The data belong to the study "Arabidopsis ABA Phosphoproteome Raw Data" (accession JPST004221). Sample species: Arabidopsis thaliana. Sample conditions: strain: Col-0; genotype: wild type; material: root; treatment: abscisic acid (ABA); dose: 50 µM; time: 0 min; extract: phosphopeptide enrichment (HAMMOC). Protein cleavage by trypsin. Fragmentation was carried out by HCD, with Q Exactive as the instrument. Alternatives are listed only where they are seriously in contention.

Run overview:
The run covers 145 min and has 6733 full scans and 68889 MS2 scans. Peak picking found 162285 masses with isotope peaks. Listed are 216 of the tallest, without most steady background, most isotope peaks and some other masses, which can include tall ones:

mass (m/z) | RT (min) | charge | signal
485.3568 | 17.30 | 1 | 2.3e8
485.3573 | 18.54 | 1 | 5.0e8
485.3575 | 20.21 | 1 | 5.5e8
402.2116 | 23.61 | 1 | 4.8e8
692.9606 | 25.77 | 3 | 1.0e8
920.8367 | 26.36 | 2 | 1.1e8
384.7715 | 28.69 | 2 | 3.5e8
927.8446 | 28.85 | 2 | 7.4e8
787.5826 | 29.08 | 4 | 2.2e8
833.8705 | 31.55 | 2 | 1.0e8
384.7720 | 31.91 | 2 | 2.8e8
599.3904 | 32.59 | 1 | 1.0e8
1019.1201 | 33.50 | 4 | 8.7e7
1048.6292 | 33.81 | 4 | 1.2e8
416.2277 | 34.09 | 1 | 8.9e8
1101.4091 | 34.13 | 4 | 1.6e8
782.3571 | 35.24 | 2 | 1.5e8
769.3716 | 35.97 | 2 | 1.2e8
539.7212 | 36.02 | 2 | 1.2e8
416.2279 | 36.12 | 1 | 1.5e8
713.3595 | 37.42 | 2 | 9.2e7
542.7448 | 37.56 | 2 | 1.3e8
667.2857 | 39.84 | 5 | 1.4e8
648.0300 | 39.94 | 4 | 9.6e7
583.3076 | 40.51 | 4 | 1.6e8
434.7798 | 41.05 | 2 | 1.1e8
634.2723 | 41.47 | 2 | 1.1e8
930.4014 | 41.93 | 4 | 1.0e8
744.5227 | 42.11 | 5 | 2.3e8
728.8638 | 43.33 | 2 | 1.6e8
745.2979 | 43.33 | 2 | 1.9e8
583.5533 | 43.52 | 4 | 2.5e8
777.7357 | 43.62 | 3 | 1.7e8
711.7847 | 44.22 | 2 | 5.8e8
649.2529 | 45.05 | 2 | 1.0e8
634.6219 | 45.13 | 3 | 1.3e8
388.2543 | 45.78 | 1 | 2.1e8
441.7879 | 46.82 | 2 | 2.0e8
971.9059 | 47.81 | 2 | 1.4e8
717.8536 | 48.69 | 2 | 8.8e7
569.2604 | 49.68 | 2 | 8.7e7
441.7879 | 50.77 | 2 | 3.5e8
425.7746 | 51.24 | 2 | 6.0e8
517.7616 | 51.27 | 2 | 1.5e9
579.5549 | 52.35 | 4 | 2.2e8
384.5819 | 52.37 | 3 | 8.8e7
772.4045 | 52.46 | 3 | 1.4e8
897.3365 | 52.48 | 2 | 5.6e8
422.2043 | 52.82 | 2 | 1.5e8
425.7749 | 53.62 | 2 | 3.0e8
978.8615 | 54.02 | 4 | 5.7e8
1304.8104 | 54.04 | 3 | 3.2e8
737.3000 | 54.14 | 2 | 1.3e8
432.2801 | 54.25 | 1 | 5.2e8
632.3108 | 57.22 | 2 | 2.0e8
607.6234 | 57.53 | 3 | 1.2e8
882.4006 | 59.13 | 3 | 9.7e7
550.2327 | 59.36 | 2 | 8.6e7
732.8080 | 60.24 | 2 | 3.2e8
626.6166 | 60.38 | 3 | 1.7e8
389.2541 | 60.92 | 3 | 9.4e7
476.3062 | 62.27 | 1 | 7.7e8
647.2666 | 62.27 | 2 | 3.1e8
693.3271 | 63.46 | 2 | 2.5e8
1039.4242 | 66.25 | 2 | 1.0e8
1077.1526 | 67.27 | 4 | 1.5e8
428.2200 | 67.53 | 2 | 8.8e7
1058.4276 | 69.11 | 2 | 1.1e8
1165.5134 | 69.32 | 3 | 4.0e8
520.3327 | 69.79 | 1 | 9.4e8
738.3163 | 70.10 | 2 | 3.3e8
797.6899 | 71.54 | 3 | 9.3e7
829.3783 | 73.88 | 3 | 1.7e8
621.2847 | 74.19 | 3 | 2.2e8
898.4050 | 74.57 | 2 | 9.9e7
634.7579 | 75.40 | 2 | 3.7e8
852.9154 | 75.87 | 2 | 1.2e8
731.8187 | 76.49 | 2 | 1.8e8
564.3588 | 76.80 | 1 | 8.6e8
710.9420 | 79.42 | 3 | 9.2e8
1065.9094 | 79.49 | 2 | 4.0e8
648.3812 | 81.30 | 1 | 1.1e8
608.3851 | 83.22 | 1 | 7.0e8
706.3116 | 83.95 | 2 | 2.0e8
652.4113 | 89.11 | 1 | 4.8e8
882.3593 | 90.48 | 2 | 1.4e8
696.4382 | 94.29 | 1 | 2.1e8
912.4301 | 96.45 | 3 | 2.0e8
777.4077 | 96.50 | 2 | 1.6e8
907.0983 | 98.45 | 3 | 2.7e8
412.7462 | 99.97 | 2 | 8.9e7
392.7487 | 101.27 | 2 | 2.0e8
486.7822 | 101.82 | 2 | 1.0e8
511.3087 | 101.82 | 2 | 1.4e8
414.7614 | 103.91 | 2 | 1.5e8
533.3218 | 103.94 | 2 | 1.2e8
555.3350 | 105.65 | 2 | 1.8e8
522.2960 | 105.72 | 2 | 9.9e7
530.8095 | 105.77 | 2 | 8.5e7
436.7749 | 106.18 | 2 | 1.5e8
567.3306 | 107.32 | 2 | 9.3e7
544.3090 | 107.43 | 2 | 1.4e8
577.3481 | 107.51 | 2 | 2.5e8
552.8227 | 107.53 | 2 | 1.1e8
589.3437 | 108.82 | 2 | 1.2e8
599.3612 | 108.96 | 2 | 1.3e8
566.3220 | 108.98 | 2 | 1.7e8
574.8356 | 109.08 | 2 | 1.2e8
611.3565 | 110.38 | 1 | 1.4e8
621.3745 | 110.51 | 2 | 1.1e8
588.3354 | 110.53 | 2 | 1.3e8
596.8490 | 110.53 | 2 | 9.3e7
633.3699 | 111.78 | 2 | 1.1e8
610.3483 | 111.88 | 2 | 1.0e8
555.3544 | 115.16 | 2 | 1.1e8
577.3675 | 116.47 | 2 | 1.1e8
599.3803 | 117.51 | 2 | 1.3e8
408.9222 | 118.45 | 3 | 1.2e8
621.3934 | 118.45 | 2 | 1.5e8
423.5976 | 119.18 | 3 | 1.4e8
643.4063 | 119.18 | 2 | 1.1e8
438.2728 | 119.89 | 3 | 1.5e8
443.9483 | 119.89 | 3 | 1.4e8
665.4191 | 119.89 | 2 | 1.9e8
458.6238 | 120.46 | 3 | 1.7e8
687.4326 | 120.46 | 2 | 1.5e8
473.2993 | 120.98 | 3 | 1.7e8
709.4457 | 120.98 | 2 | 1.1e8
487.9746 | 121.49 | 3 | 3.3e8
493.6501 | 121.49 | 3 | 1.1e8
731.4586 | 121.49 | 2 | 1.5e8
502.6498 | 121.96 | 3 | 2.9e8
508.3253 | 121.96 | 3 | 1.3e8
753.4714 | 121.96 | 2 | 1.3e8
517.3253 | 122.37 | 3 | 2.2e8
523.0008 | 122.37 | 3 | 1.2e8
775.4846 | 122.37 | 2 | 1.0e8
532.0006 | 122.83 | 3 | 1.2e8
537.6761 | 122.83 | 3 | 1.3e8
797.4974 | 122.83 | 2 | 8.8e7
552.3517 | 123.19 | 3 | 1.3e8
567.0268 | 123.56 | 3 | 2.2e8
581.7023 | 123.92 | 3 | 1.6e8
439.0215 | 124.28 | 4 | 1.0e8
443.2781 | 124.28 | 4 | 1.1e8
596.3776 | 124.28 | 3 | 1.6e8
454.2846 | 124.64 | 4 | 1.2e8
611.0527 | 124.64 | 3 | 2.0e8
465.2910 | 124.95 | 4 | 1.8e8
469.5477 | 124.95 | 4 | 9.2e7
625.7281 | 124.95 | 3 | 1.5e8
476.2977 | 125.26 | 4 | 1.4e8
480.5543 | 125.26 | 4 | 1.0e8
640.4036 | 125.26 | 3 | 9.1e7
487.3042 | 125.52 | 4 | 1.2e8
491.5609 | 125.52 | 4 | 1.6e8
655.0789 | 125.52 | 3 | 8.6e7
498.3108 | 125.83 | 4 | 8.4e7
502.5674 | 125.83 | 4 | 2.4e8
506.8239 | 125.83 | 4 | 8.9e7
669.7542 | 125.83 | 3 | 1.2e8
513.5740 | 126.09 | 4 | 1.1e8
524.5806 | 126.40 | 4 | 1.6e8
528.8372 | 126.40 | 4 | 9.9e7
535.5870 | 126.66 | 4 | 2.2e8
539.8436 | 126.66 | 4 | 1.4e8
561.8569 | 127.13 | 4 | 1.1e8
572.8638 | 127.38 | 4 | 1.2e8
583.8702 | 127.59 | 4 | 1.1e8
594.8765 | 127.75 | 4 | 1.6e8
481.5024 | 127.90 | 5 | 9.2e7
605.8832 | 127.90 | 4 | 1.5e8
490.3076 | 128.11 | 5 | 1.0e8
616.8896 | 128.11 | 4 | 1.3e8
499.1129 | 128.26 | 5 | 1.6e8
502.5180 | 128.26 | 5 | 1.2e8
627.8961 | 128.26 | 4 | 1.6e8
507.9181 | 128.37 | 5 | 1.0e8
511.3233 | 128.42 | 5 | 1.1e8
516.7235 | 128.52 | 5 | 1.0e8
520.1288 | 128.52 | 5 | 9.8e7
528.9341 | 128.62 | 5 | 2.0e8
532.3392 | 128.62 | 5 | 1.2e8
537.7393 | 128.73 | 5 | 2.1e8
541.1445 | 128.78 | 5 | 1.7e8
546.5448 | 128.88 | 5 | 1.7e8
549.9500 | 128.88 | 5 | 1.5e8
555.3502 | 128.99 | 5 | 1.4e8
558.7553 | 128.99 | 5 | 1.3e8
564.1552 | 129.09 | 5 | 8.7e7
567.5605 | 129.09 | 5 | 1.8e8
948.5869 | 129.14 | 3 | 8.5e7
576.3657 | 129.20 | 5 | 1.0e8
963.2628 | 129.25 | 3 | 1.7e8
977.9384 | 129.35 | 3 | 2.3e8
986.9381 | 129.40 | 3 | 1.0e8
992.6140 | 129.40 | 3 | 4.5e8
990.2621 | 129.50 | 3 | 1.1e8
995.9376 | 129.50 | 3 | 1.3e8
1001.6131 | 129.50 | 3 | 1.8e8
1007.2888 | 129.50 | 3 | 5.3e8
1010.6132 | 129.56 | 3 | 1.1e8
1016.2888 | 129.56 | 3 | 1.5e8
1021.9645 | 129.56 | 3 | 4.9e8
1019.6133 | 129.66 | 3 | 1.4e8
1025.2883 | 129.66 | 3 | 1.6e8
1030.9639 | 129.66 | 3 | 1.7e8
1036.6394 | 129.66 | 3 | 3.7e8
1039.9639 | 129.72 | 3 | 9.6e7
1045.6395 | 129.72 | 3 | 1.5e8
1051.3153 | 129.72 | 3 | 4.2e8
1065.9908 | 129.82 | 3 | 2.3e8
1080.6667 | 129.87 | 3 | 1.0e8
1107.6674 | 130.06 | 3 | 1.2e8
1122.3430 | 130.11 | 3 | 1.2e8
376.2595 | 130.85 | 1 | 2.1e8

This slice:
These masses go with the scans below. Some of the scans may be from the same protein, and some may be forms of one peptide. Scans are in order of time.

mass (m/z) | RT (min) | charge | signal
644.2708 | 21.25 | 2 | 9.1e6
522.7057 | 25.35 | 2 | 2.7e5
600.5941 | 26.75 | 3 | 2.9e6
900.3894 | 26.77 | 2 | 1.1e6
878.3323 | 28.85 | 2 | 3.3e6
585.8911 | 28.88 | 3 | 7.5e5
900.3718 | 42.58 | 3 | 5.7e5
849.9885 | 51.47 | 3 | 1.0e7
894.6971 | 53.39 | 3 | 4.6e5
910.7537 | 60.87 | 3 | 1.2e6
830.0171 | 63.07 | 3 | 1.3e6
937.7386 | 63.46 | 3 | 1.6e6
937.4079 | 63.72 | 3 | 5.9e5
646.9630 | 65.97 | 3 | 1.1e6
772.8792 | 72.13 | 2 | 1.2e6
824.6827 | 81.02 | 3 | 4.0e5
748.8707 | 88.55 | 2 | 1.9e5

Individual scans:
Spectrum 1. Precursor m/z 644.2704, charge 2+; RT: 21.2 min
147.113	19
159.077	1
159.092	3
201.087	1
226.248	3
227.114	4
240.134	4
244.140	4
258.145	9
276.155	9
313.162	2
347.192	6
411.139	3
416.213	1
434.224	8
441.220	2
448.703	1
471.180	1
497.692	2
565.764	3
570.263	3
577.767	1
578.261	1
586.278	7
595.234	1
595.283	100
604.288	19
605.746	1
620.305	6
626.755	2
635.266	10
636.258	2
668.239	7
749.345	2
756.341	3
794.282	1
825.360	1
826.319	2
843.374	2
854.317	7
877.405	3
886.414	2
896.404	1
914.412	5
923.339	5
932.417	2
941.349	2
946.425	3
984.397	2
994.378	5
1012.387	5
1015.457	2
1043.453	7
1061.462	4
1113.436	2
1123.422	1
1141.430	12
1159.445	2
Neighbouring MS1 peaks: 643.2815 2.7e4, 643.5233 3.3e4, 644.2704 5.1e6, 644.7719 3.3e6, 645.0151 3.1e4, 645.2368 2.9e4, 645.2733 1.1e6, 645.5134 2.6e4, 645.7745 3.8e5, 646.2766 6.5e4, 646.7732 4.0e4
Best candidate: SRS[Phospho]QEWSAEK
ID confidence: very high, 99%
Source protein: Molybdate-anion transporter (Q9SGV0)
Ion assignments: y1 (147.113), int. SA (159.077), immonium W (159.092), int. AE (201.087), b2-NH3 (227.114), b2 (244.140), y2-H2O (258.145), y2 (276.155), b3-H3PO4 (313.162), y3 (347.192), b3 (411.139), y4-H2O (416.213), y4 (434.224), b4-H3PO4 (441.220), b7++ (471.180), b8-H2O++ (497.692), b5-H3PO4 (570.263), precursor-H3PO4++ (595.283), y5 (620.305), precursor-H2O++ (635.266), b5 (668.239), y6 (749.345), b6-H3PO4 (756.341), a6 (826.319), b7-H3PO4 (843.374), b6 (854.317), y7 (877.405), b8-H3PO4 (914.412), b7-H2O (923.339), b7 (941.349), y8-H3PO4 (946.425), a8 (984.397), b8-H2O (994.378), b8 (1012.387), b9-H3PO4 (1043.453), a9 (1113.436), b9-H2O (1123.422), b9 (1141.430)

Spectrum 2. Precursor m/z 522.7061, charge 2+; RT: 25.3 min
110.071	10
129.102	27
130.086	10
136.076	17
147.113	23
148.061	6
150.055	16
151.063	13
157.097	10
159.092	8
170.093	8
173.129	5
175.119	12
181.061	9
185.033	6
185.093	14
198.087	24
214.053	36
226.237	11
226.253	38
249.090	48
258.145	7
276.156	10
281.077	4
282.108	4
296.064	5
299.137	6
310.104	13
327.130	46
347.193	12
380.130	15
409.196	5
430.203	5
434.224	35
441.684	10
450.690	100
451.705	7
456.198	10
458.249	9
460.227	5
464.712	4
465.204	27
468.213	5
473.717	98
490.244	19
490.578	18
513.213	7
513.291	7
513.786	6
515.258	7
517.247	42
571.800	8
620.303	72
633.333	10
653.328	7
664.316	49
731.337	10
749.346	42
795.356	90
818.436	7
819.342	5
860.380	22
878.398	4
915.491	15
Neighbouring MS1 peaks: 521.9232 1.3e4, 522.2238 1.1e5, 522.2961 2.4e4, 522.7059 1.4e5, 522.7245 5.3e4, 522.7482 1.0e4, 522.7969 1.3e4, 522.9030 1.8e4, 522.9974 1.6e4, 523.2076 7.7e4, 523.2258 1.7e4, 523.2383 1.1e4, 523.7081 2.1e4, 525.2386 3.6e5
Compared with scan 1, this peptide measures about 243.13 Da lighter. Recurring here: scan 1's y1, y2, y3, y4, y5 and y6.
Best candidate: S[Phospho]QEWSAEK
ID confidence: very high, 99%
Source protein: Molybdate-anion transporter (Q9SGV0)
Ion assignments: y1-H2O (129.102), y1-NH3 (130.086), y1 (147.113), immonium W (159.092), b2-H3PO4 (198.087), y2-H2O (258.145), y2 (276.156), b2 (296.064), b3-H3PO4 (327.130), y3 (347.193), y7-H2O++ (430.203), y4 (434.224), precursor-H3PO4++ (473.717), b4-H3PO4 (513.213), y5 (620.303), y6-H2O (731.337), y6 (749.346), y7-NH3 (860.380)
Probably co-isolated: TM[Oxidation]MFGGNNR [z=2] - y1 (175.119), b2 (249.090), b3 (380.130), y4 (460.227), y5 (517.247), y6 (664.316), y7 (795.356)

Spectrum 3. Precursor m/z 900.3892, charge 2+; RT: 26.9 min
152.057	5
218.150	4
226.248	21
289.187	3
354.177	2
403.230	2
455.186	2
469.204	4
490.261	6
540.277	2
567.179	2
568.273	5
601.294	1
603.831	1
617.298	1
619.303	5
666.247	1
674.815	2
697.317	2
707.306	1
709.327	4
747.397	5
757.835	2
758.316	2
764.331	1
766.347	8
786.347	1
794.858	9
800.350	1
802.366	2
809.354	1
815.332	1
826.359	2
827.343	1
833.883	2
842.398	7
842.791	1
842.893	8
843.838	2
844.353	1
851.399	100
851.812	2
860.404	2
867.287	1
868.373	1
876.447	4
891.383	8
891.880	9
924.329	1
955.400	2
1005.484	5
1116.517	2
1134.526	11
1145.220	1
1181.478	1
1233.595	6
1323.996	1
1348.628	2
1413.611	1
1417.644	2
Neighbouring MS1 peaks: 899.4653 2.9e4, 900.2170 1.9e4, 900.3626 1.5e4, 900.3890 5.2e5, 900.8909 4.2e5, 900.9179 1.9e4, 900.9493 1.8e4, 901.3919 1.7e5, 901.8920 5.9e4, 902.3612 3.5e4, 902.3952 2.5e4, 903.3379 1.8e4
Best candidate: IGNS[Phospho]DVEEEKESNAAK
ID confidence: very high, 99%
Source protein: BSD domain-containing protein (At1g69030, A0A654EMF3)
Ion assignments: y2 (218.150), y3 (289.187), b4-H3PO4 (354.177), y4 (403.230), b5-H3PO4 (469.204), y5 (490.261), b5 (567.179), b6-H3PO4 (568.273), y6-H2O (601.294), y11++ (617.298), y6 (619.303), b6 (666.247), y12++ (674.815), b7-H3PO4 (697.317), b13-H3PO4++ (707.306), y13-H3PO4++ (709.327), y7 (747.397), y13++ (758.316), y14-H3PO4++ (766.347), y15-H3PO4++ (794.858), y14++ (815.332), b8-H3PO4 (826.359), b15++ (827.343), y15++ (843.838), precursor-H3PO4++ (851.399), y8 (876.447), precursor-H2O++ (891.383), precursor-NH3++ (891.880), b8 (924.329), b9-H3PO4 (955.400), y9 (1005.484), y10-H2O (1116.517), y10 (1134.526), b10 (1181.478), y11 (1233.595), y12 (1348.628), b13-H3PO4 (1413.611), y13-H3PO4 (1417.644)

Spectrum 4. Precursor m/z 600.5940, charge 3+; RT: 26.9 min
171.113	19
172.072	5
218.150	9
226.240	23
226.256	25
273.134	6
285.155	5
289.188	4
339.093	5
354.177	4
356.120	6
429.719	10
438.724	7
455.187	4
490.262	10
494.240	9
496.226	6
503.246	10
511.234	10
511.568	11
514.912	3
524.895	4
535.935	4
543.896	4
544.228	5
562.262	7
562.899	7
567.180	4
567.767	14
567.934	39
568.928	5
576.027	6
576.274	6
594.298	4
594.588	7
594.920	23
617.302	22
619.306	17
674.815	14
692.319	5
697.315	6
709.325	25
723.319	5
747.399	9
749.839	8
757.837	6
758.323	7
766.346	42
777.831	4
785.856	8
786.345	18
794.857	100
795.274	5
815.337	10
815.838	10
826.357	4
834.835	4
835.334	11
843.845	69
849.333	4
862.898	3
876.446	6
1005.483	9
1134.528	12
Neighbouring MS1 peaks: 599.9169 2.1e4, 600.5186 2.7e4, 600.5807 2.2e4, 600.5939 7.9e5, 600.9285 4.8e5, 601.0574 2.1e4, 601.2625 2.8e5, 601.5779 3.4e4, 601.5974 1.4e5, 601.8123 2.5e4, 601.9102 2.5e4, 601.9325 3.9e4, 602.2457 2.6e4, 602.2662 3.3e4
Same neutral mass as scan 3, in a different charge state and at about the same time. Recurring here: that scan's y7, y8, y9, y10, y11++, y12++, y14++ and y15++.
Best candidate: IGNS[Phospho]DVEEEKESNAAK
ID confidence: very high, 99%
Source protein: BSD domain-containing protein (At1g69030, A0A654EMF3)
Ion assignments: b2 (171.113), int. GN (172.072), y2 (218.150), b3 (285.155), y3 (289.188), b4-H3PO4 (354.177), y8-H2O++ (429.719), y8++ (438.724), y5 (490.262), y9-H2O++ (494.240), y9++ (503.246), y14+++ (543.896), y14+++ isotope (544.228), y15+++ (562.899), b5 (567.180), y10++ (567.767), precursor-H3PO4+++ (567.934), precursor-H2O+++ (594.588), precursor-NH3+++ (594.920), y11++ (617.302), y6 (619.306), y12++ (674.815), b7-H3PO4 (697.315), y13-H3PO4++ (709.325), y7 (747.399), y14-H3PO4++ (766.346), y15-H3PO4++ (794.857), y14++ (815.337), y14++ isotope (815.838), b8-H3PO4 (826.357), y15-H2O++ (834.835), y15-NH3++ (835.334), y15++ (843.845), y8 (876.446), y9 (1005.483), y10 (1134.528)

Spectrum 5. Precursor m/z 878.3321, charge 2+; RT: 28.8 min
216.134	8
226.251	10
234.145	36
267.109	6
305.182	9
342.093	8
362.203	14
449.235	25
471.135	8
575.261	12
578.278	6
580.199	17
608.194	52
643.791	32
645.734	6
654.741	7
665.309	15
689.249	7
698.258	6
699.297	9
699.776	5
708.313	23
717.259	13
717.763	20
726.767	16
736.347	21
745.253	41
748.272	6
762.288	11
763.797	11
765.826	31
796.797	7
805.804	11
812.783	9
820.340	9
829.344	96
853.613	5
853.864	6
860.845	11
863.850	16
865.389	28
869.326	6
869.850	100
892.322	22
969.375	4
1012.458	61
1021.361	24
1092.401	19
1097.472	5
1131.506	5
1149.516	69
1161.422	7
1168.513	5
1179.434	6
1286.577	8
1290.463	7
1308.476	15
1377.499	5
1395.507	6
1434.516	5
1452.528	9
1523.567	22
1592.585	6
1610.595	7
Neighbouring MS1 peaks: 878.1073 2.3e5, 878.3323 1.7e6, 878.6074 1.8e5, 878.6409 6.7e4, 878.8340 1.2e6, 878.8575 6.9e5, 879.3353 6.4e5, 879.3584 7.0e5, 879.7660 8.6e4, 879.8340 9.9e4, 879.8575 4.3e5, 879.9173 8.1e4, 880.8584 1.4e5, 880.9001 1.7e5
Best candidate: SSDEAAKEEES[Phospho]HDEL
ID confidence: moderate, 65%
Not ruled out: S[Phospho]SDEAAKEEESHDEL (very low, 20%); other (very low, 15%)
The fragments leave the site open.
Source protein: Heat shock 70 kDa protein 17 (HSP70-17, F4JMJ1)
Ion assignments, assuming the first: b13++ (748.272), b14-H3PO4++ (763.797), b14++ (812.783), precursor-H3PO4++ (829.344), precursor-H2O++ (869.326), y8-H3PO4 (969.375), y9-H3PO4 (1097.472), y10-H3PO4 (1168.513)

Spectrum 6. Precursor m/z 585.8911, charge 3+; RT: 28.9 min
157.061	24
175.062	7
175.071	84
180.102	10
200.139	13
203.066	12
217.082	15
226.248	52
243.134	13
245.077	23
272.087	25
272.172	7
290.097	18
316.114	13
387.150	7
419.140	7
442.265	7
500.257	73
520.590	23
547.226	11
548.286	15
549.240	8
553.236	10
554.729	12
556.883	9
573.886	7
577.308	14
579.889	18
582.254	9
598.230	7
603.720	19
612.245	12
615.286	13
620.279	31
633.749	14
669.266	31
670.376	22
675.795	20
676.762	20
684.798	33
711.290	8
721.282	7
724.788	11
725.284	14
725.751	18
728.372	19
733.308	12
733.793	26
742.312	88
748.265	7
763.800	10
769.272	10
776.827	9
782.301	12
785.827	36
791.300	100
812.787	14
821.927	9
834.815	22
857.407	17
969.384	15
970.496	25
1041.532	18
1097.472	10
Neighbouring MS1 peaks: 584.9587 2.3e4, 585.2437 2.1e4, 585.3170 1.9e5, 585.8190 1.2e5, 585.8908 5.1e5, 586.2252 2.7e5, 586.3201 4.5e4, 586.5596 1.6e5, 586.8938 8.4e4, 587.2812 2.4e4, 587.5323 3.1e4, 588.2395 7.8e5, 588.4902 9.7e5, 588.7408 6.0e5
Best candidate: SSDEAAKEEES[Phospho]HDEL
ID confidence: very high, 99%
Source protein: Heat shock 70 kDa protein 17 (HSP70-17, F4JMJ1)
Ion assignments: b2-H2O (157.061), b2 (175.071), int. AK (200.139), int. SD (203.066), int. DE-CO (217.082), y2-H2O (243.134), int. DE (245.077), b3-H2O (272.087), b3 (290.097), int. DEA (316.114), int. DEAA (387.150), b4 (419.140), y9-H3PO4++ (549.240), precursor-H3PO4+++ (553.236), y14+++ (556.883), precursor-H2O+++ (579.889), y5-H3PO4 (582.254), y9++ (598.230), y11-H3PO4++ (620.279), y10++ (633.749), y11++ (669.266), y12-H3PO4++ (684.798), y6-H3PO4 (711.290), y12-H2O++ (724.788), y12-H2O++ isotope (725.284), y12++ (733.793), y13-H3PO4++ (742.312), b13++ (748.265), b14-H3PO4++ (763.800), y13-H2O++ (782.301), y14-H3PO4++ (785.827), y13++ (791.300), b14++ (812.787), y14++ (834.815), y8-H3PO4 (969.384), y9-H3PO4 (1097.472)

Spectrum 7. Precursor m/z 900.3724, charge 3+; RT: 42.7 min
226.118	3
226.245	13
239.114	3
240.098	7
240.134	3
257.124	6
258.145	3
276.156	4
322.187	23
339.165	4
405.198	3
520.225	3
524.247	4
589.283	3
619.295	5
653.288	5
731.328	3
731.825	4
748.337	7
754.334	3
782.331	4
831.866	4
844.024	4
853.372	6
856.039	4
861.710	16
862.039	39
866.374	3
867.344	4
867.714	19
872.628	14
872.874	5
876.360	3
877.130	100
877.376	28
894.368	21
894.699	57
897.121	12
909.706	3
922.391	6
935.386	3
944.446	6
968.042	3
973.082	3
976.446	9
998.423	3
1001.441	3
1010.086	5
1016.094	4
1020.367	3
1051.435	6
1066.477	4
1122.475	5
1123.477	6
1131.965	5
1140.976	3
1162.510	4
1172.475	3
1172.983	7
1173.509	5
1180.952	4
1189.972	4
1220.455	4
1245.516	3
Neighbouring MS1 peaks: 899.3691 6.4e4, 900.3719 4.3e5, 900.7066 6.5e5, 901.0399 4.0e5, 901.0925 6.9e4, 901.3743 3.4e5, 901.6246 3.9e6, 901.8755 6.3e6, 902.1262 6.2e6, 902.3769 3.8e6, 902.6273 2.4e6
Best candidate: QQVSYKEDKEEDAES[Phospho]AEESDFR
ID confidence: very high, 99%
Source protein: J domain-containing protein (At5g18750, A0A5S9Y5C8)
Ion assignments: b2-H2O (239.114), b2-NH3 (240.098), b2 (257.124), y2 (322.187), b3-NH3 (339.165), y4 (524.247), y5 (653.288), b12-H2O++ (731.328), b12-NH3++ (731.825), y6 (782.331), b14-NH3++ (831.866), y7 (853.372), precursor-H3PO4+++ (867.714), precursor-H2O+++ (894.368), precursor-NH3+++ (894.699), y8-H3PO4 (922.391), y17-H3PO4++ (998.423), y8 (1020.367), y9-H3PO4 (1051.435), y10-H3PO4 (1122.475), y19-H3PO4++ (1123.477), b20-NH3++ (1180.952), y10 (1220.455)

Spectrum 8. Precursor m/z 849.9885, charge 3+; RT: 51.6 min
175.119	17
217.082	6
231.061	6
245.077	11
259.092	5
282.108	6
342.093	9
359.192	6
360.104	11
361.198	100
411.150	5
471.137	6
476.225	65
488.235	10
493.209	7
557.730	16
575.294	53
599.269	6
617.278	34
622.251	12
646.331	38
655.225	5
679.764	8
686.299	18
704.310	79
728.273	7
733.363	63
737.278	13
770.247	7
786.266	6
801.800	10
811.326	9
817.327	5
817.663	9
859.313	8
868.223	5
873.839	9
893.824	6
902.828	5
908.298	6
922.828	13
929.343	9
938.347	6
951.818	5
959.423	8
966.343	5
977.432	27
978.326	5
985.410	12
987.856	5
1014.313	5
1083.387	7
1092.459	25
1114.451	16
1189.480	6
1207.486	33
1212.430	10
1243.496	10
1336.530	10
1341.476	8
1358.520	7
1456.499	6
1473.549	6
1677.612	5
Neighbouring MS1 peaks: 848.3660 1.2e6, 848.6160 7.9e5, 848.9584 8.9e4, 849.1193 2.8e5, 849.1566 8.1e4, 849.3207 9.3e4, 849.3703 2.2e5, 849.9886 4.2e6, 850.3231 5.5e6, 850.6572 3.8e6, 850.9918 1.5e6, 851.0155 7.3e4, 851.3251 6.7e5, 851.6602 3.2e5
Best candidate: KTEEESPS[Phospho]DEEDDEDSAVDWR
ID confidence: very high, 98%
Source protein: Protein ABA AND ROS SENSITIVE 1 (ARS1, Q9M8S7)
Ion assignments: y1 (175.119), int. ES (217.082), int. DD (231.061), int. DE (245.077), int. EE (259.092), int. EDD-H2O (342.093), b3 (359.192), int. EDD (360.104), y2 (361.198), y3 (476.225), b4 (488.235), b9-H3PO4++ (493.209), b10-H3PO4++ (557.730), y4 (575.294), b5-H2O (599.269), b5 (617.278), b11-H3PO4++ (622.251), y5 (646.331), b12-H3PO4++ (679.764), b6-H2O (686.299), b6 (704.310), y6 (733.363), b13-H3PO4++ (737.278), b13++ (786.266), b14-H3PO4++ (801.800), precursor-H3PO4+++ (817.327), precursor-H3PO4+++ isotope (817.663), b15-H3PO4++ (859.313), y15-H3PO4++ (873.839), b16-H3PO4++ (902.828), b15++ (908.298), y15++ (922.828), b17-H3PO4++ (938.347), b16++ (951.818), y8-H2O (959.423), y16++ (966.343), y8 (977.432), b17-H2O++ (978.326), b9-H3PO4 (985.410), b9 (1083.387), y9 (1092.459), b10-H3PO4 (1114.451), y10-H2O (1189.480), y10 (1207.486), b10 (1212.430), b11-H3PO4 (1243.496), y11 (1336.530), b11 (1341.476), b12-H3PO4 (1358.520), b12 (1456.499), b13-H3PO4 (1473.549)

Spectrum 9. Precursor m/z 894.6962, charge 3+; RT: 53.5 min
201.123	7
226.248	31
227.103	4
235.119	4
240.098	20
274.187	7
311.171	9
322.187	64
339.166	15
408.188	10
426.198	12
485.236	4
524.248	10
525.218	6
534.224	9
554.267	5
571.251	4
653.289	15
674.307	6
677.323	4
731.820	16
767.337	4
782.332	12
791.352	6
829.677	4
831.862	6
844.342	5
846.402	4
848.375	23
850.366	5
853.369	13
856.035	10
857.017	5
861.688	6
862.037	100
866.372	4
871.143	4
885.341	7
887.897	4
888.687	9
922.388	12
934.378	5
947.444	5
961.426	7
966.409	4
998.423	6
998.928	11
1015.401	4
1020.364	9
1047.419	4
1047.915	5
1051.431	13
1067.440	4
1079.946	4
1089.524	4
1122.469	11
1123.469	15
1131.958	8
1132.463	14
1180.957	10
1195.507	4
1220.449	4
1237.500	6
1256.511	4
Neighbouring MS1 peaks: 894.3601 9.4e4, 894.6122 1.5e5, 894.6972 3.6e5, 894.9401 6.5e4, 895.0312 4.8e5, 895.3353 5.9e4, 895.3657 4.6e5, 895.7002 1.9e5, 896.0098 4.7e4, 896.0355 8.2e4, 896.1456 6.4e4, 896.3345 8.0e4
Compared with scan 7, the neutral mass is about 17.03 Da lighter. Shared peaks include scan 7's y2, y4, y5, y6, y7, y8 and y10. Moved by the same mass: scan 7's b2 to 240.098.
Best candidate: [Gln->pyro-Glu]-QQVSYKEDKEEDAES[Phospho]AEESDFR
ID confidence: very high, 99%
Source protein: J domain-containing protein (At5g18750, A0A5S9Y5C8)
Ion assignments: b2 (240.098), a3 (311.171), y2 (322.187), b3 (339.166), b4-H2O (408.188), b4 (426.198), y4 (524.248), b5-H2O (571.251), y5 (653.289), b11++ (674.307), b12++ (731.820), b13++ (767.337), y6 (782.332), b14++ (831.862), b7 (846.402), y7 (853.369), precursor-H3PO4+++ (862.037), b15-H3PO4++ (866.372), precursor-H2O+++ (888.687), y8-H3PO4 (922.388), y16-H3PO4++ (934.378), b8 (961.426), b17-H3PO4++ (966.409), y17-H3PO4++ (998.423), y17-H3PO4++ isotope (998.928), b17++ (1015.401), y8 (1020.364), y17++ (1047.419), y17++ isotope (1047.915), y9-H3PO4 (1051.431), b9 (1089.524), y10-H3PO4 (1122.469), y19-H3PO4++ (1123.469), b20-H3PO4++ (1131.958), b20-H3PO4++ isotope (1132.463), b20++ (1180.957), y10 (1220.449), y11-H3PO4 (1237.500)

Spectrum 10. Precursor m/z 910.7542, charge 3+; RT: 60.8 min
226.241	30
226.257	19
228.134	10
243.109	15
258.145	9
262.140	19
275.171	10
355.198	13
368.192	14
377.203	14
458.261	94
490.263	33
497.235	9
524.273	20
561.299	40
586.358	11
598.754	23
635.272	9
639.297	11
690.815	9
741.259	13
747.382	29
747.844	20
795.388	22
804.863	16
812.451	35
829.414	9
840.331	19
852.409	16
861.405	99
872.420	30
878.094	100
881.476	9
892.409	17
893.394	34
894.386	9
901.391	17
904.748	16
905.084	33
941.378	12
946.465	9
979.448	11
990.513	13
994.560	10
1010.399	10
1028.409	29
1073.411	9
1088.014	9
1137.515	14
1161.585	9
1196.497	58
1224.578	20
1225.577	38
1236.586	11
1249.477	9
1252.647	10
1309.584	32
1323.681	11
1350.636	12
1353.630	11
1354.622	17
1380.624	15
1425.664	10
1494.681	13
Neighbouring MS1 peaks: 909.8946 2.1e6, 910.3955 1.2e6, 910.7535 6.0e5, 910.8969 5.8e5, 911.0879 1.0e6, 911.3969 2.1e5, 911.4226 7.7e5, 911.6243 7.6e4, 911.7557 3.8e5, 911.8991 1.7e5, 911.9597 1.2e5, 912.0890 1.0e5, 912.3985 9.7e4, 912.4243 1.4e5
Best candidate: DAAC[Carbamidomethyl]EGHVTSPAIANGSLS[Phospho]PEKPVDK
ID confidence: very high, 99%
Source protein: E3 ubiquitin-protein ligase BRE1-like 2 (HUB2, Q9C895)
Ion assignments: int. ANG (243.109), int. EK (258.145), y2 (262.140), int. PEK (355.198), y4 (458.261), y5 (586.358), b12++ (598.754), b14++ (690.815), b7 (741.259), y7 (812.451), b8 (840.331), precursor-H3PO4+++ (878.094), y8-H3PO4 (881.476), precursor-H2O+++ (904.748), precursor-NH3+++ (905.084), b9 (941.378), y8 (979.448), y9-H3PO4 (994.560), b10-H2O (1010.399), b10 (1028.409), b22-H3PO4++ (1088.014), b12 (1196.497), y11 (1236.586), y12-H3PO4 (1252.647), b13 (1309.584), y13-H3PO4 (1323.681), y12 (1350.636), b14 (1380.624)

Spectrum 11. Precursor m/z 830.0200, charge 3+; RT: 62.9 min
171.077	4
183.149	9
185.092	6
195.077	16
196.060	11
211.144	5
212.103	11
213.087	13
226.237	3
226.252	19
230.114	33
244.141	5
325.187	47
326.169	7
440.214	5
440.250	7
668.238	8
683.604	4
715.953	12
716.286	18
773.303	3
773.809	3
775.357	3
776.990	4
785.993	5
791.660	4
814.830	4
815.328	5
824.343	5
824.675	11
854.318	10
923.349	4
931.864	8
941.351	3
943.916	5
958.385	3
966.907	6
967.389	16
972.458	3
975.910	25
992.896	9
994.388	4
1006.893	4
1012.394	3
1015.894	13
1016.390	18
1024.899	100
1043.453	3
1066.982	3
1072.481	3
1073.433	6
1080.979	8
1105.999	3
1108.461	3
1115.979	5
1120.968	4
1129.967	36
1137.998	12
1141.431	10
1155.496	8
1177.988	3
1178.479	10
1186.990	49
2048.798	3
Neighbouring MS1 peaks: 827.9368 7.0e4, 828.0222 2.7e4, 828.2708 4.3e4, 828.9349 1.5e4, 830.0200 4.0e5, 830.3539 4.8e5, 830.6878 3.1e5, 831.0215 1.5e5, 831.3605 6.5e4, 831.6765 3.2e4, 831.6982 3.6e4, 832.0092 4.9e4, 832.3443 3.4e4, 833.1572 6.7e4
Relative to scan 1, this peptide measures about 1200.51 Da heavier. Recurring here: that scan's b2, b5, b6, b7, b8 and b9.
Best candidate: SRS[Phospho]QEWSAEKEM[Oxidation]TSEADPLNP
ID confidence: high, 95%
Source protein: Molybdate-anion transporter (Q9SGV0)
Ion assignments: int. PL-CO (183.149), int. PL (211.144), y2-H2O (212.103), y2-NH3 (213.087), y2 (230.114), b2 (244.141), y3-H2O (325.187), y3-NH3 (326.169), int. DPLN (440.214), y4 (440.250), b5 (668.238), b12++ (773.303), b12++ isotope (773.809), b13-H2O++ (814.830), b13-H2O++ isotope (815.328), precursor-NH3+++ (824.343), precursor-NH3+++ isotope (824.675), b6 (854.318), b7-H2O (923.349), b15++ (931.864), b7 (941.351), b16-H2O++ (958.385), y17-NH3++ (966.907), b16++ (967.389), b17-H3PO4++ (975.910), b8 (1012.394), b17-H2O++ (1015.894), b17-NH3++ (1016.390), b17++ (1024.899), b9-H3PO4 (1043.453), b18++ (1073.433), b19-H3PO4++ (1080.979), b19-H2O++ (1120.968), b19++ (1129.967), b20-H3PO4++ (1137.998), b9 (1141.431), b20-H2O++ (1177.988), b20-NH3++ (1178.479), b20++ (1186.990), b17 (2048.798)

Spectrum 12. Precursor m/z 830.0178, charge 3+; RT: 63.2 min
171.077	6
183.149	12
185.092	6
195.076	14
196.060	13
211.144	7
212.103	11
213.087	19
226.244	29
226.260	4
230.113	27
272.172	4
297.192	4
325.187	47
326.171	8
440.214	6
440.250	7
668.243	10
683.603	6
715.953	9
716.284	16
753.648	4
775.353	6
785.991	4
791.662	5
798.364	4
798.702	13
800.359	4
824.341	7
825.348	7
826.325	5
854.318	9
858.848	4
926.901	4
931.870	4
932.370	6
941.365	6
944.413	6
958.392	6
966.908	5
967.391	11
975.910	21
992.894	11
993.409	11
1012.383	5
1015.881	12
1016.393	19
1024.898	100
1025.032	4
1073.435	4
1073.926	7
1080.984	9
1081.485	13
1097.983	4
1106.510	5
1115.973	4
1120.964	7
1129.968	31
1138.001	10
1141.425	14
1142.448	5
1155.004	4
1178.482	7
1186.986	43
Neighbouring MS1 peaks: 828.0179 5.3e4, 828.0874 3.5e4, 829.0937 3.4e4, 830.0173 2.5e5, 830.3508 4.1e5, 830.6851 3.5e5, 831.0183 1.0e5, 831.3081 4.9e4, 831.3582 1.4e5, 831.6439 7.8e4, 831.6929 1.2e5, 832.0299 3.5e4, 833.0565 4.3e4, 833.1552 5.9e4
The same precursor as scan 11 and at about the same time. The peaks in common include that scan's b15++, b16++, b17++, b18++, b19++, b20++, y2 and y4.
Best candidate: SRS[Phospho]QEWSAEKEM[Oxidation]TSEADPLNP
ID confidence: moderate, 75%
Not ruled out: S[Phospho]RSQEWSAEKEM[Oxidation]TSEADPLNP (very low, 25%)
The fragments leave the site open.
Source protein: Molybdate-anion transporter (Q9SGV0)
Ion assignments, assuming the first: int. PL-CO (183.149), int. PL (211.144), y2-H2O (212.103), y2-NH3 (213.087), y2 (230.113), y3-H2O (325.187), y3-NH3 (326.171), int. DPLN (440.214), y4 (440.250), b5 (668.243), precursor-NH3+++ (824.341), y8-NH3 (825.348), a6 (826.325), b6 (854.318), b14-NH3++ (858.848), b15++ (931.870), b15++ isotope (932.370), b7 (941.365), b16-H2O++ (958.392), y17-NH3++ (966.908), b16++ (967.391), b17-H3PO4++ (975.910), b8 (1012.383), b17-H2O++ (1015.881), b17-NH3++ (1016.393), b17++ (1024.898), b18++ (1073.435), b19-H3PO4++ (1080.984), b19-H3PO4++ isotope (1081.485), b19-H2O++ (1120.964), b19++ (1129.968), b20-H3PO4++ (1138.001), b9 (1141.425), b20-NH3++ (1178.482), b20++ (1186.986)

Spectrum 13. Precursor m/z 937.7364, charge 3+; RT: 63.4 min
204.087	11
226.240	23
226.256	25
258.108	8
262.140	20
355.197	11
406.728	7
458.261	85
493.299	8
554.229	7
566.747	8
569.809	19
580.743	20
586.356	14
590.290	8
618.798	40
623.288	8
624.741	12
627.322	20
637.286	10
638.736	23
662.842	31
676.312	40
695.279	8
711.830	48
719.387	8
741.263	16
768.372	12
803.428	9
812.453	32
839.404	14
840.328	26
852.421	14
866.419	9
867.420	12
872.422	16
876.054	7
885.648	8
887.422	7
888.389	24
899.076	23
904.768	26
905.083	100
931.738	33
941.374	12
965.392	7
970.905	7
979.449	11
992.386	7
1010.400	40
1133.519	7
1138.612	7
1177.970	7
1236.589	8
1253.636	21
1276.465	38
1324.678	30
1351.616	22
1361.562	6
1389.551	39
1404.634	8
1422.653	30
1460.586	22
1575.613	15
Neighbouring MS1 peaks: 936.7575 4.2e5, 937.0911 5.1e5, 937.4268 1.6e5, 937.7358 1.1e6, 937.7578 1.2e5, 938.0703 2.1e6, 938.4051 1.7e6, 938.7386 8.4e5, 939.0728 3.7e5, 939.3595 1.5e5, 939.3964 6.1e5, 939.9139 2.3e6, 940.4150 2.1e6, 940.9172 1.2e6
Compared with scan 10, the neutral mass is about 80.95 Da heavier. Recurring here: scan 10's b8, b9, y2, y4, y5, y7, y8 and y11.
Best candidate: DAAC[Carbamidomethyl]EGHVTS[Phospho]PAIAN[Deamidated]GSLS[Phospho]PEKPVDK
ID confidence: high, 90%
Source protein: E3 ubiquitin-protein ligase BRE1-like 2 (HUB2, Q9C895)
Ion assignments: b3 (258.108), y2 (262.140), int. PEK (355.197), y7++ (406.728), y4 (458.261), b11-H3PO4++ (554.229), y11-H3PO4++ (569.809), y5 (586.356), y10++ (590.290), y11++ (618.798), y12-H3PO4++ (627.322), b12++ (638.736), y13-H3PO4++ (662.842), y12++ (676.312), b13++ (695.279), y13++ (711.830), y14-H3PO4++ (719.387), b7 (741.263), y14++ (768.372), y16-H3PO4++ (803.428), y7 (812.453), b8 (840.328), y16++ (852.421), precursor-H3PO4+++ (905.083), precursor-H2O+++ (931.738), b9 (941.374), y8 (979.449), b10-H3PO4 (1010.400), y11-H3PO4 (1138.612), y11 (1236.589), y12-H3PO4 (1253.636), b12 (1276.465), y13-H3PO4 (1324.678), y12 (1351.616), a13 (1361.562), b13 (1389.551), y13-H2O (1404.634), y13 (1422.653), b14 (1460.586), b15 (1575.613)

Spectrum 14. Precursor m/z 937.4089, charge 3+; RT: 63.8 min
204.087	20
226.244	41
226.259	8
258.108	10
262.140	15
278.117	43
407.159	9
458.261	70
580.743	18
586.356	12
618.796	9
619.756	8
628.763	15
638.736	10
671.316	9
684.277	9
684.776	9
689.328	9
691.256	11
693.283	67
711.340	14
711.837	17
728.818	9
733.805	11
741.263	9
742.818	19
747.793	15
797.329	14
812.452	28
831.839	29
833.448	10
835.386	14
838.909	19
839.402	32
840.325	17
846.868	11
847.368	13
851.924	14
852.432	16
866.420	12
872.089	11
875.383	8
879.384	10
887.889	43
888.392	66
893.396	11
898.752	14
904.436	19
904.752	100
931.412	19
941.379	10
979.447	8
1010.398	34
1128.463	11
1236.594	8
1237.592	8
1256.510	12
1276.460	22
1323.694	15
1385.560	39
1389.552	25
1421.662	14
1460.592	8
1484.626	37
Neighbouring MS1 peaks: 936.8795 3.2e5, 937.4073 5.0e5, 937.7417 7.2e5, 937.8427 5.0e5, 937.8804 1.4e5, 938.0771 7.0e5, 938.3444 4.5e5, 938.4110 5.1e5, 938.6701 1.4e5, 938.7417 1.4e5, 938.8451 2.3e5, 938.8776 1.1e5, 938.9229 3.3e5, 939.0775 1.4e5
Compared with scan 10, this peptide measures about 79.96 Da heavier. The peaks in common include scan 10's b8, b9, y2, y4, y5, y7, y8 and y11. Shifted by that mass, divided by the ion's charge: scan 10's b12 to 1276.460, b12++ to 638.736, b13 to 1389.552, b14 to 1460.592.
Best candidate: DAAC[Carbamidomethyl]EGHVTS[Phospho]PAIANGSLS[Phospho]PEKPVDK
ID confidence: high, 95%
Source protein: E3 ubiquitin-protein ligase BRE1-like 2 (HUB2, Q9C895)
Ion assignments: b3 (258.108), y2 (262.140), y4 (458.261), y5 (586.356), y11++ (618.796), b12++ (638.736), y13++ (711.340), y13++ isotope (711.837), b7 (741.263), y7 (812.452), b8 (840.325), y16++ (851.924), y16++ isotope (852.432), y24+++ (875.383), precursor-H3PO4+++ (904.752), precursor-H2O+++ (931.412), b9 (941.379), y8 (979.447), b10-H3PO4 (1010.398), y11 (1236.594), y11 isotope (1237.592), b12 (1276.460), y13-H3PO4 (1323.694), b13 (1389.552), y13 (1421.662), b14 (1460.592)

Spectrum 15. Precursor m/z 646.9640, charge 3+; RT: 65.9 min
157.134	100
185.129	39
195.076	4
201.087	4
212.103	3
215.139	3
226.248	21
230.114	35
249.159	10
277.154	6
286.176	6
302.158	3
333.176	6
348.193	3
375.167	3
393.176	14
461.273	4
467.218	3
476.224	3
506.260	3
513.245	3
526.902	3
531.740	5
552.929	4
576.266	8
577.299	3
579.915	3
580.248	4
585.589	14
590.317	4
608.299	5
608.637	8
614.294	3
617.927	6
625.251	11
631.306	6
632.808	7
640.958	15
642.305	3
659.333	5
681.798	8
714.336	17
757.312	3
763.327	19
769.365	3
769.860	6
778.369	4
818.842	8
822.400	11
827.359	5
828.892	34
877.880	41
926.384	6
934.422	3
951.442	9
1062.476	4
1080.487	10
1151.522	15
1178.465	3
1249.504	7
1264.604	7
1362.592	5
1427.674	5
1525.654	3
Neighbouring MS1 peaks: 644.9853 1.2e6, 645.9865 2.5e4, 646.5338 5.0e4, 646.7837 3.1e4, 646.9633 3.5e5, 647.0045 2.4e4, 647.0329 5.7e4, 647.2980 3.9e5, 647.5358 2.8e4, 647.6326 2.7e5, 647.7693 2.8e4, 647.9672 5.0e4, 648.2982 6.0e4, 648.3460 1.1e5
Best candidate: AITQYLAEEYS[Phospho]EKGEK
ID confidence: very high, 99%
Source protein: Glutathione S-transferase F8, chloroplastic (GSTF8, Q96266)
Ion assignments: a2 (157.134), b2 (185.129), int. AE (201.087), int. TQ-H2O (212.103), int. IT (215.139), int. TQ (230.114), int. YL-CO (249.159), int. YL (277.154), b3 (286.176), y3 (333.176), int. YLA (348.193), int. TQY-H2O (375.167), int. TQY (393.176), y4 (461.273), y8-H3PO4++ (476.224), int. ITQY (506.260), y10-H3PO4++ (576.266), b5 (577.299), y14+++ (585.589), y5 (590.317), y10++ (625.251), y11-H3PO4++ (632.808), precursor-H2O+++ (640.958), y6-H3PO4 (659.333), y11++ (681.798), y12-H3PO4++ (714.336), y6 (757.312), y12++ (763.327), y13-H3PO4++ (778.369), y13-NH3++ (818.842), y7-H3PO4 (822.400), y13++ (827.359), y14-H3PO4++ (828.892), y14++ (877.880), y15++ (934.422), y8-H3PO4 (951.442), y9-H3PO4 (1080.487), y10-H3PO4 (1151.522), y9 (1178.465), y10 (1249.504), y11-H3PO4 (1264.604), y11 (1362.592), y12-H3PO4 (1427.674), y12 (1525.654)

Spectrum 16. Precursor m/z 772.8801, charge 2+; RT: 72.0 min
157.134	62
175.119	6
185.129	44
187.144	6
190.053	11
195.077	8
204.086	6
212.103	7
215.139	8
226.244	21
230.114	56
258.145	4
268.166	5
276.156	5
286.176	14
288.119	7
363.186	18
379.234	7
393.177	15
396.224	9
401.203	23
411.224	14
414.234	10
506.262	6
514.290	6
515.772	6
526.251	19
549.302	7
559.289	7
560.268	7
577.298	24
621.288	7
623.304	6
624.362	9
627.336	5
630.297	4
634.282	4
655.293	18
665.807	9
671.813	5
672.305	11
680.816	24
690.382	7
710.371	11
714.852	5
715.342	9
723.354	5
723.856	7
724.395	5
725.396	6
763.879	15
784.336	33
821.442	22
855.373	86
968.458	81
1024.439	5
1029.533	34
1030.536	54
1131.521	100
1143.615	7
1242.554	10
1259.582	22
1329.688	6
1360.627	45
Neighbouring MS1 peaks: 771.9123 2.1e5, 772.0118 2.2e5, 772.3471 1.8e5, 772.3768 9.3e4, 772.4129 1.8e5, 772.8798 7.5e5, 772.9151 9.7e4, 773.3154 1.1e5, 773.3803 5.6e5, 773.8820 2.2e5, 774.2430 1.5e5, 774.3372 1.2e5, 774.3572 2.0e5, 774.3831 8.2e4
Relative to scan 15, this peptide measures about 394.12 Da lighter. Recurring here: scan 15's b2, b3 and b5. Shifted by that mass: that scan's y6 to 363.186 (y3 here), y9 to 784.336 (y6 here), y10 to 855.373 (y7 here), y11 to 968.458 (y8 here), y12 to 1131.521 (y9 here).
Best candidate: AITQYLAEEYSEK
ID confidence: very high, 99%
Source protein: Glutathione S-transferase F8, chloroplastic (GSTF8, Q96266)
Ion assignments: a2 (157.134), b2 (185.129), int. IT-CO (187.144), int. TQ-H2O (212.103), int. IT (215.139), int. TQ (230.114), y2-H2O (258.145), b3-H2O (268.166), y2 (276.156), b3 (286.176), y3 (363.186), int. TQY (393.177), b4-H2O (396.224), b4 (414.234), int. ITQY (506.262), y4 (526.251), a5 (549.302), b5-H2O (559.289), b5-NH3 (560.268), b5 (577.298), y10-H2O++ (621.288), y10++ (630.297), y5 (655.293), y11-H2O++ (671.813), y11-NH3++ (672.305), y11++ (680.816), b6 (690.382), precursor-H2O++ (763.879), y6 (784.336), y7 (855.373), y8 (968.458), y9 (1131.521), y10-NH3 (1242.554), y10 (1259.582), y11 (1360.627)

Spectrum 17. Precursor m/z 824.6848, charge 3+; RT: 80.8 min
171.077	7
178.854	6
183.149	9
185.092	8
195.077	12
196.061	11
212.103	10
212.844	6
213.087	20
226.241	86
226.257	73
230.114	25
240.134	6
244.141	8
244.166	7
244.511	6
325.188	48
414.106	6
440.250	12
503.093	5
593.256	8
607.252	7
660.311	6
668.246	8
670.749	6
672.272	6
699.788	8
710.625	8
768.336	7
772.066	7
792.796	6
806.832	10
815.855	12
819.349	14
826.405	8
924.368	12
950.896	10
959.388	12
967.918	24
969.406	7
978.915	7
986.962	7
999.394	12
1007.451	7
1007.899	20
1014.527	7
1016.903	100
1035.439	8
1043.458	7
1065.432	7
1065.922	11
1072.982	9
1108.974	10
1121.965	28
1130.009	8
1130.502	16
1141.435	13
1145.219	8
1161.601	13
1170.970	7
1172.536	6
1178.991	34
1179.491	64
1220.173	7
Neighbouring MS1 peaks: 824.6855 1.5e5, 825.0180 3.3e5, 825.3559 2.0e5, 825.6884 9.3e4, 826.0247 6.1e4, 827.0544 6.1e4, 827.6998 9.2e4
Compared with scan 11, the neutral mass is about 16.01 Da lighter. Shared peaks include that scan's b2, b5, b9, y2 and y4. Moved by the same mass, divided by the ion's charge: scan 11's b16++ to 959.388, b17++ to 1016.903, b18++ to 1065.432, b19++ to 1121.965, b20++ to 1178.991.
Best candidate: SRS[Phospho]QEWSAEKEMTSEADPLNP
ID confidence: moderate, 65%
Not ruled out: SRSQEWS[Phospho]AEKEMTSEADPLNP (very low, 20%); S[Phospho]RSQEWSAEKEMTSEADPLNP (very low, 5%)
The fragments leave the site open.
Source protein: Molybdate-anion transporter (Q9SGV0)
Ion assignments, assuming the first: y2-H2O (212.103), y2-NH3 (213.087), y2 (230.114), b2 (244.141), y3-H2O (325.188), y4 (440.250), b5 (668.246), b11++ (699.788), b13-H2O++ (806.832), b16++ (959.388), b17-H3PO4++ (967.918), b17-H2O++ (1007.899), b17++ (1016.903), b9-H3PO4 (1043.458), b18++ (1065.432), b19-H3PO4++ (1072.982), b19++ (1121.965), b20-H3PO4++ (1130.009), b20-H3PO4++ isotope (1130.502), b9 (1141.435), b20++ (1178.991), b20++ isotope (1179.491)

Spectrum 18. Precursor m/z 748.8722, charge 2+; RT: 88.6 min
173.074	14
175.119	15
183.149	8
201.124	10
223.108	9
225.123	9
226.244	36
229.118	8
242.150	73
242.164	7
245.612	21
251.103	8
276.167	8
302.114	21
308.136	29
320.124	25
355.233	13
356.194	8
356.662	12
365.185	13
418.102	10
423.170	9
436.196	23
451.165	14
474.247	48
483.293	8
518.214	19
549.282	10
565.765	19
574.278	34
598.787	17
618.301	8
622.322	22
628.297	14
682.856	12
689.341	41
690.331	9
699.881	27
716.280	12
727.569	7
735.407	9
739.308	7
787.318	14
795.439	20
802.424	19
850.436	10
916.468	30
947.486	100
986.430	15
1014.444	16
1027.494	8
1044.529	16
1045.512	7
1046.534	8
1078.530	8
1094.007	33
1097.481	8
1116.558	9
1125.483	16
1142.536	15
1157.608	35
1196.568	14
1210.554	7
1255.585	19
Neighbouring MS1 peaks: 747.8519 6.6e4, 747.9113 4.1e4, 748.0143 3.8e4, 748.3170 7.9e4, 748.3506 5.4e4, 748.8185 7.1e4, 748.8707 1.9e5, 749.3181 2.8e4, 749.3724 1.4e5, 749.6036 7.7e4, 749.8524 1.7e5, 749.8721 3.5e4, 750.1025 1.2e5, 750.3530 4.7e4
Best candidate: LQLQNLAS[Phospho]IC[Carbamidomethyl]TR
ID confidence: very high, 99%
Source protein: E3 ubiquitin-protein ligase BRE1-like 2 (HUB2, Q9C895)
Ion assignments: y1 (175.119), b2-NH3 (225.123), b2 (242.150), y2 (276.167), b3 (355.233), int. LQN (356.194), y3 (436.196), b4 (483.293), y4 (549.282), y5-H3PO4 (618.301), y10++ (628.297), y6-H3PO4 (689.341), precursor-H3PO4++ (699.881), y5 (716.280), y6 (787.318), y7-H3PO4 (802.424), y8-H3PO4 (916.468), y8 (1014.444), y9-NH3 (1125.483), y10-H3PO4 (1157.608), y10 (1255.585)

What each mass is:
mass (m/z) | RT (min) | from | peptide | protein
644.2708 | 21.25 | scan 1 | SRS[Phospho]QEWSAEK | Molybdate-anion transporter (Q9SGV0)
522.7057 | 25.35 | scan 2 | S[Phospho]QEWSAEK | Molybdate-anion transporter (Q9SGV0)
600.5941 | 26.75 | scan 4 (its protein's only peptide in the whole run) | IGNS[Phospho]DVEEEKESNAAK | BSD domain-containing protein (A0A654EMF3) (rests on one peptide)
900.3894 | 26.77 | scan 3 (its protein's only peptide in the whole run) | IGNS[Phospho]DVEEEKESNAAK | BSD domain-containing protein (A0A654EMF3) (rests on one peptide)
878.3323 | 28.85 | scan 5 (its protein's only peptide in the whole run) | SSDEAAKEEES[Phospho]HDEL (site uncertain) | HSP70-17 (rests on one peptide)
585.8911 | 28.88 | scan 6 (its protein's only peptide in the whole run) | SSDEAAKEEES[Phospho]HDEL | HSP70-17 (rests on one peptide)
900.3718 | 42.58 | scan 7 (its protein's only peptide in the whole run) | QQVSYKEDKEEDAES[Phospho]AEESDFR | J domain-containing protein (A0A5S9Y5C8) (rests on one peptide)
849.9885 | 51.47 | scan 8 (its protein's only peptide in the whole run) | KTEEESPS[Phospho]DEEDDEDSAVDWR | ARS1 (rests on one peptide)
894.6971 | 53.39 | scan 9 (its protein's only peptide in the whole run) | [Gln->pyro-Glu]-QQVSYKEDKEEDAES[Phospho]AEESDFR | J domain-containing protein (A0A5S9Y5C8) (rests on one peptide)
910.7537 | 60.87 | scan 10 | DAAC[Carbamidomethyl]EGHVTSPAIANGSLS[Phospho]PEKPVDK | HUB2
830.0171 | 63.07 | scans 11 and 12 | SRS[Phospho]QEWSAEKEM[Oxidation]TSEADPLNP | Molybdate-anion transporter (Q9SGV0)
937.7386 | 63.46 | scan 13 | DAAC[Carbamidomethyl]EGHVTS[Phospho]PAIAN[Deamidated]GSLS[Phospho]PEKPVDK | HUB2
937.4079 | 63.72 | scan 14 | DAAC[Carbamidomethyl]EGHVTS[Phospho]PAIANGSLS[Phospho]PEKPVDK | HUB2
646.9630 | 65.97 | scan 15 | AITQYLAEEYS[Phospho]EKGEK | GSTF8
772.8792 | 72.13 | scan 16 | AITQYLAEEYSEK | GSTF8
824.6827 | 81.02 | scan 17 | SRS[Phospho]QEWSAEKEMTSEADPLNP (site uncertain) | Molybdate-anion transporter (Q9SGV0)
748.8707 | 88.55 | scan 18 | LQLQNLAS[Phospho]IC[Carbamidomethyl]TR | HUB2

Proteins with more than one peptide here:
- Scans 1, 2, 11, 12 and 17: 3 peptides of Molybdate-anion transporter (Q9SGV0). These scans cover residues 454-474 of its 474 residues.
- Scans 10, 13, 14 and 18: 2 peptides of E3 ubiquitin-protein ligase BRE1-like 2 (HUB2, Q9C895). These scans cover residues 298-323 and 554-565 of its 900 residues.
- Scans 15 and 16: 2 peptides of Glutathione S-transferase F8, chloroplastic (GSTF8, Q96266). These scans cover residues 118-133 of its 263 residues.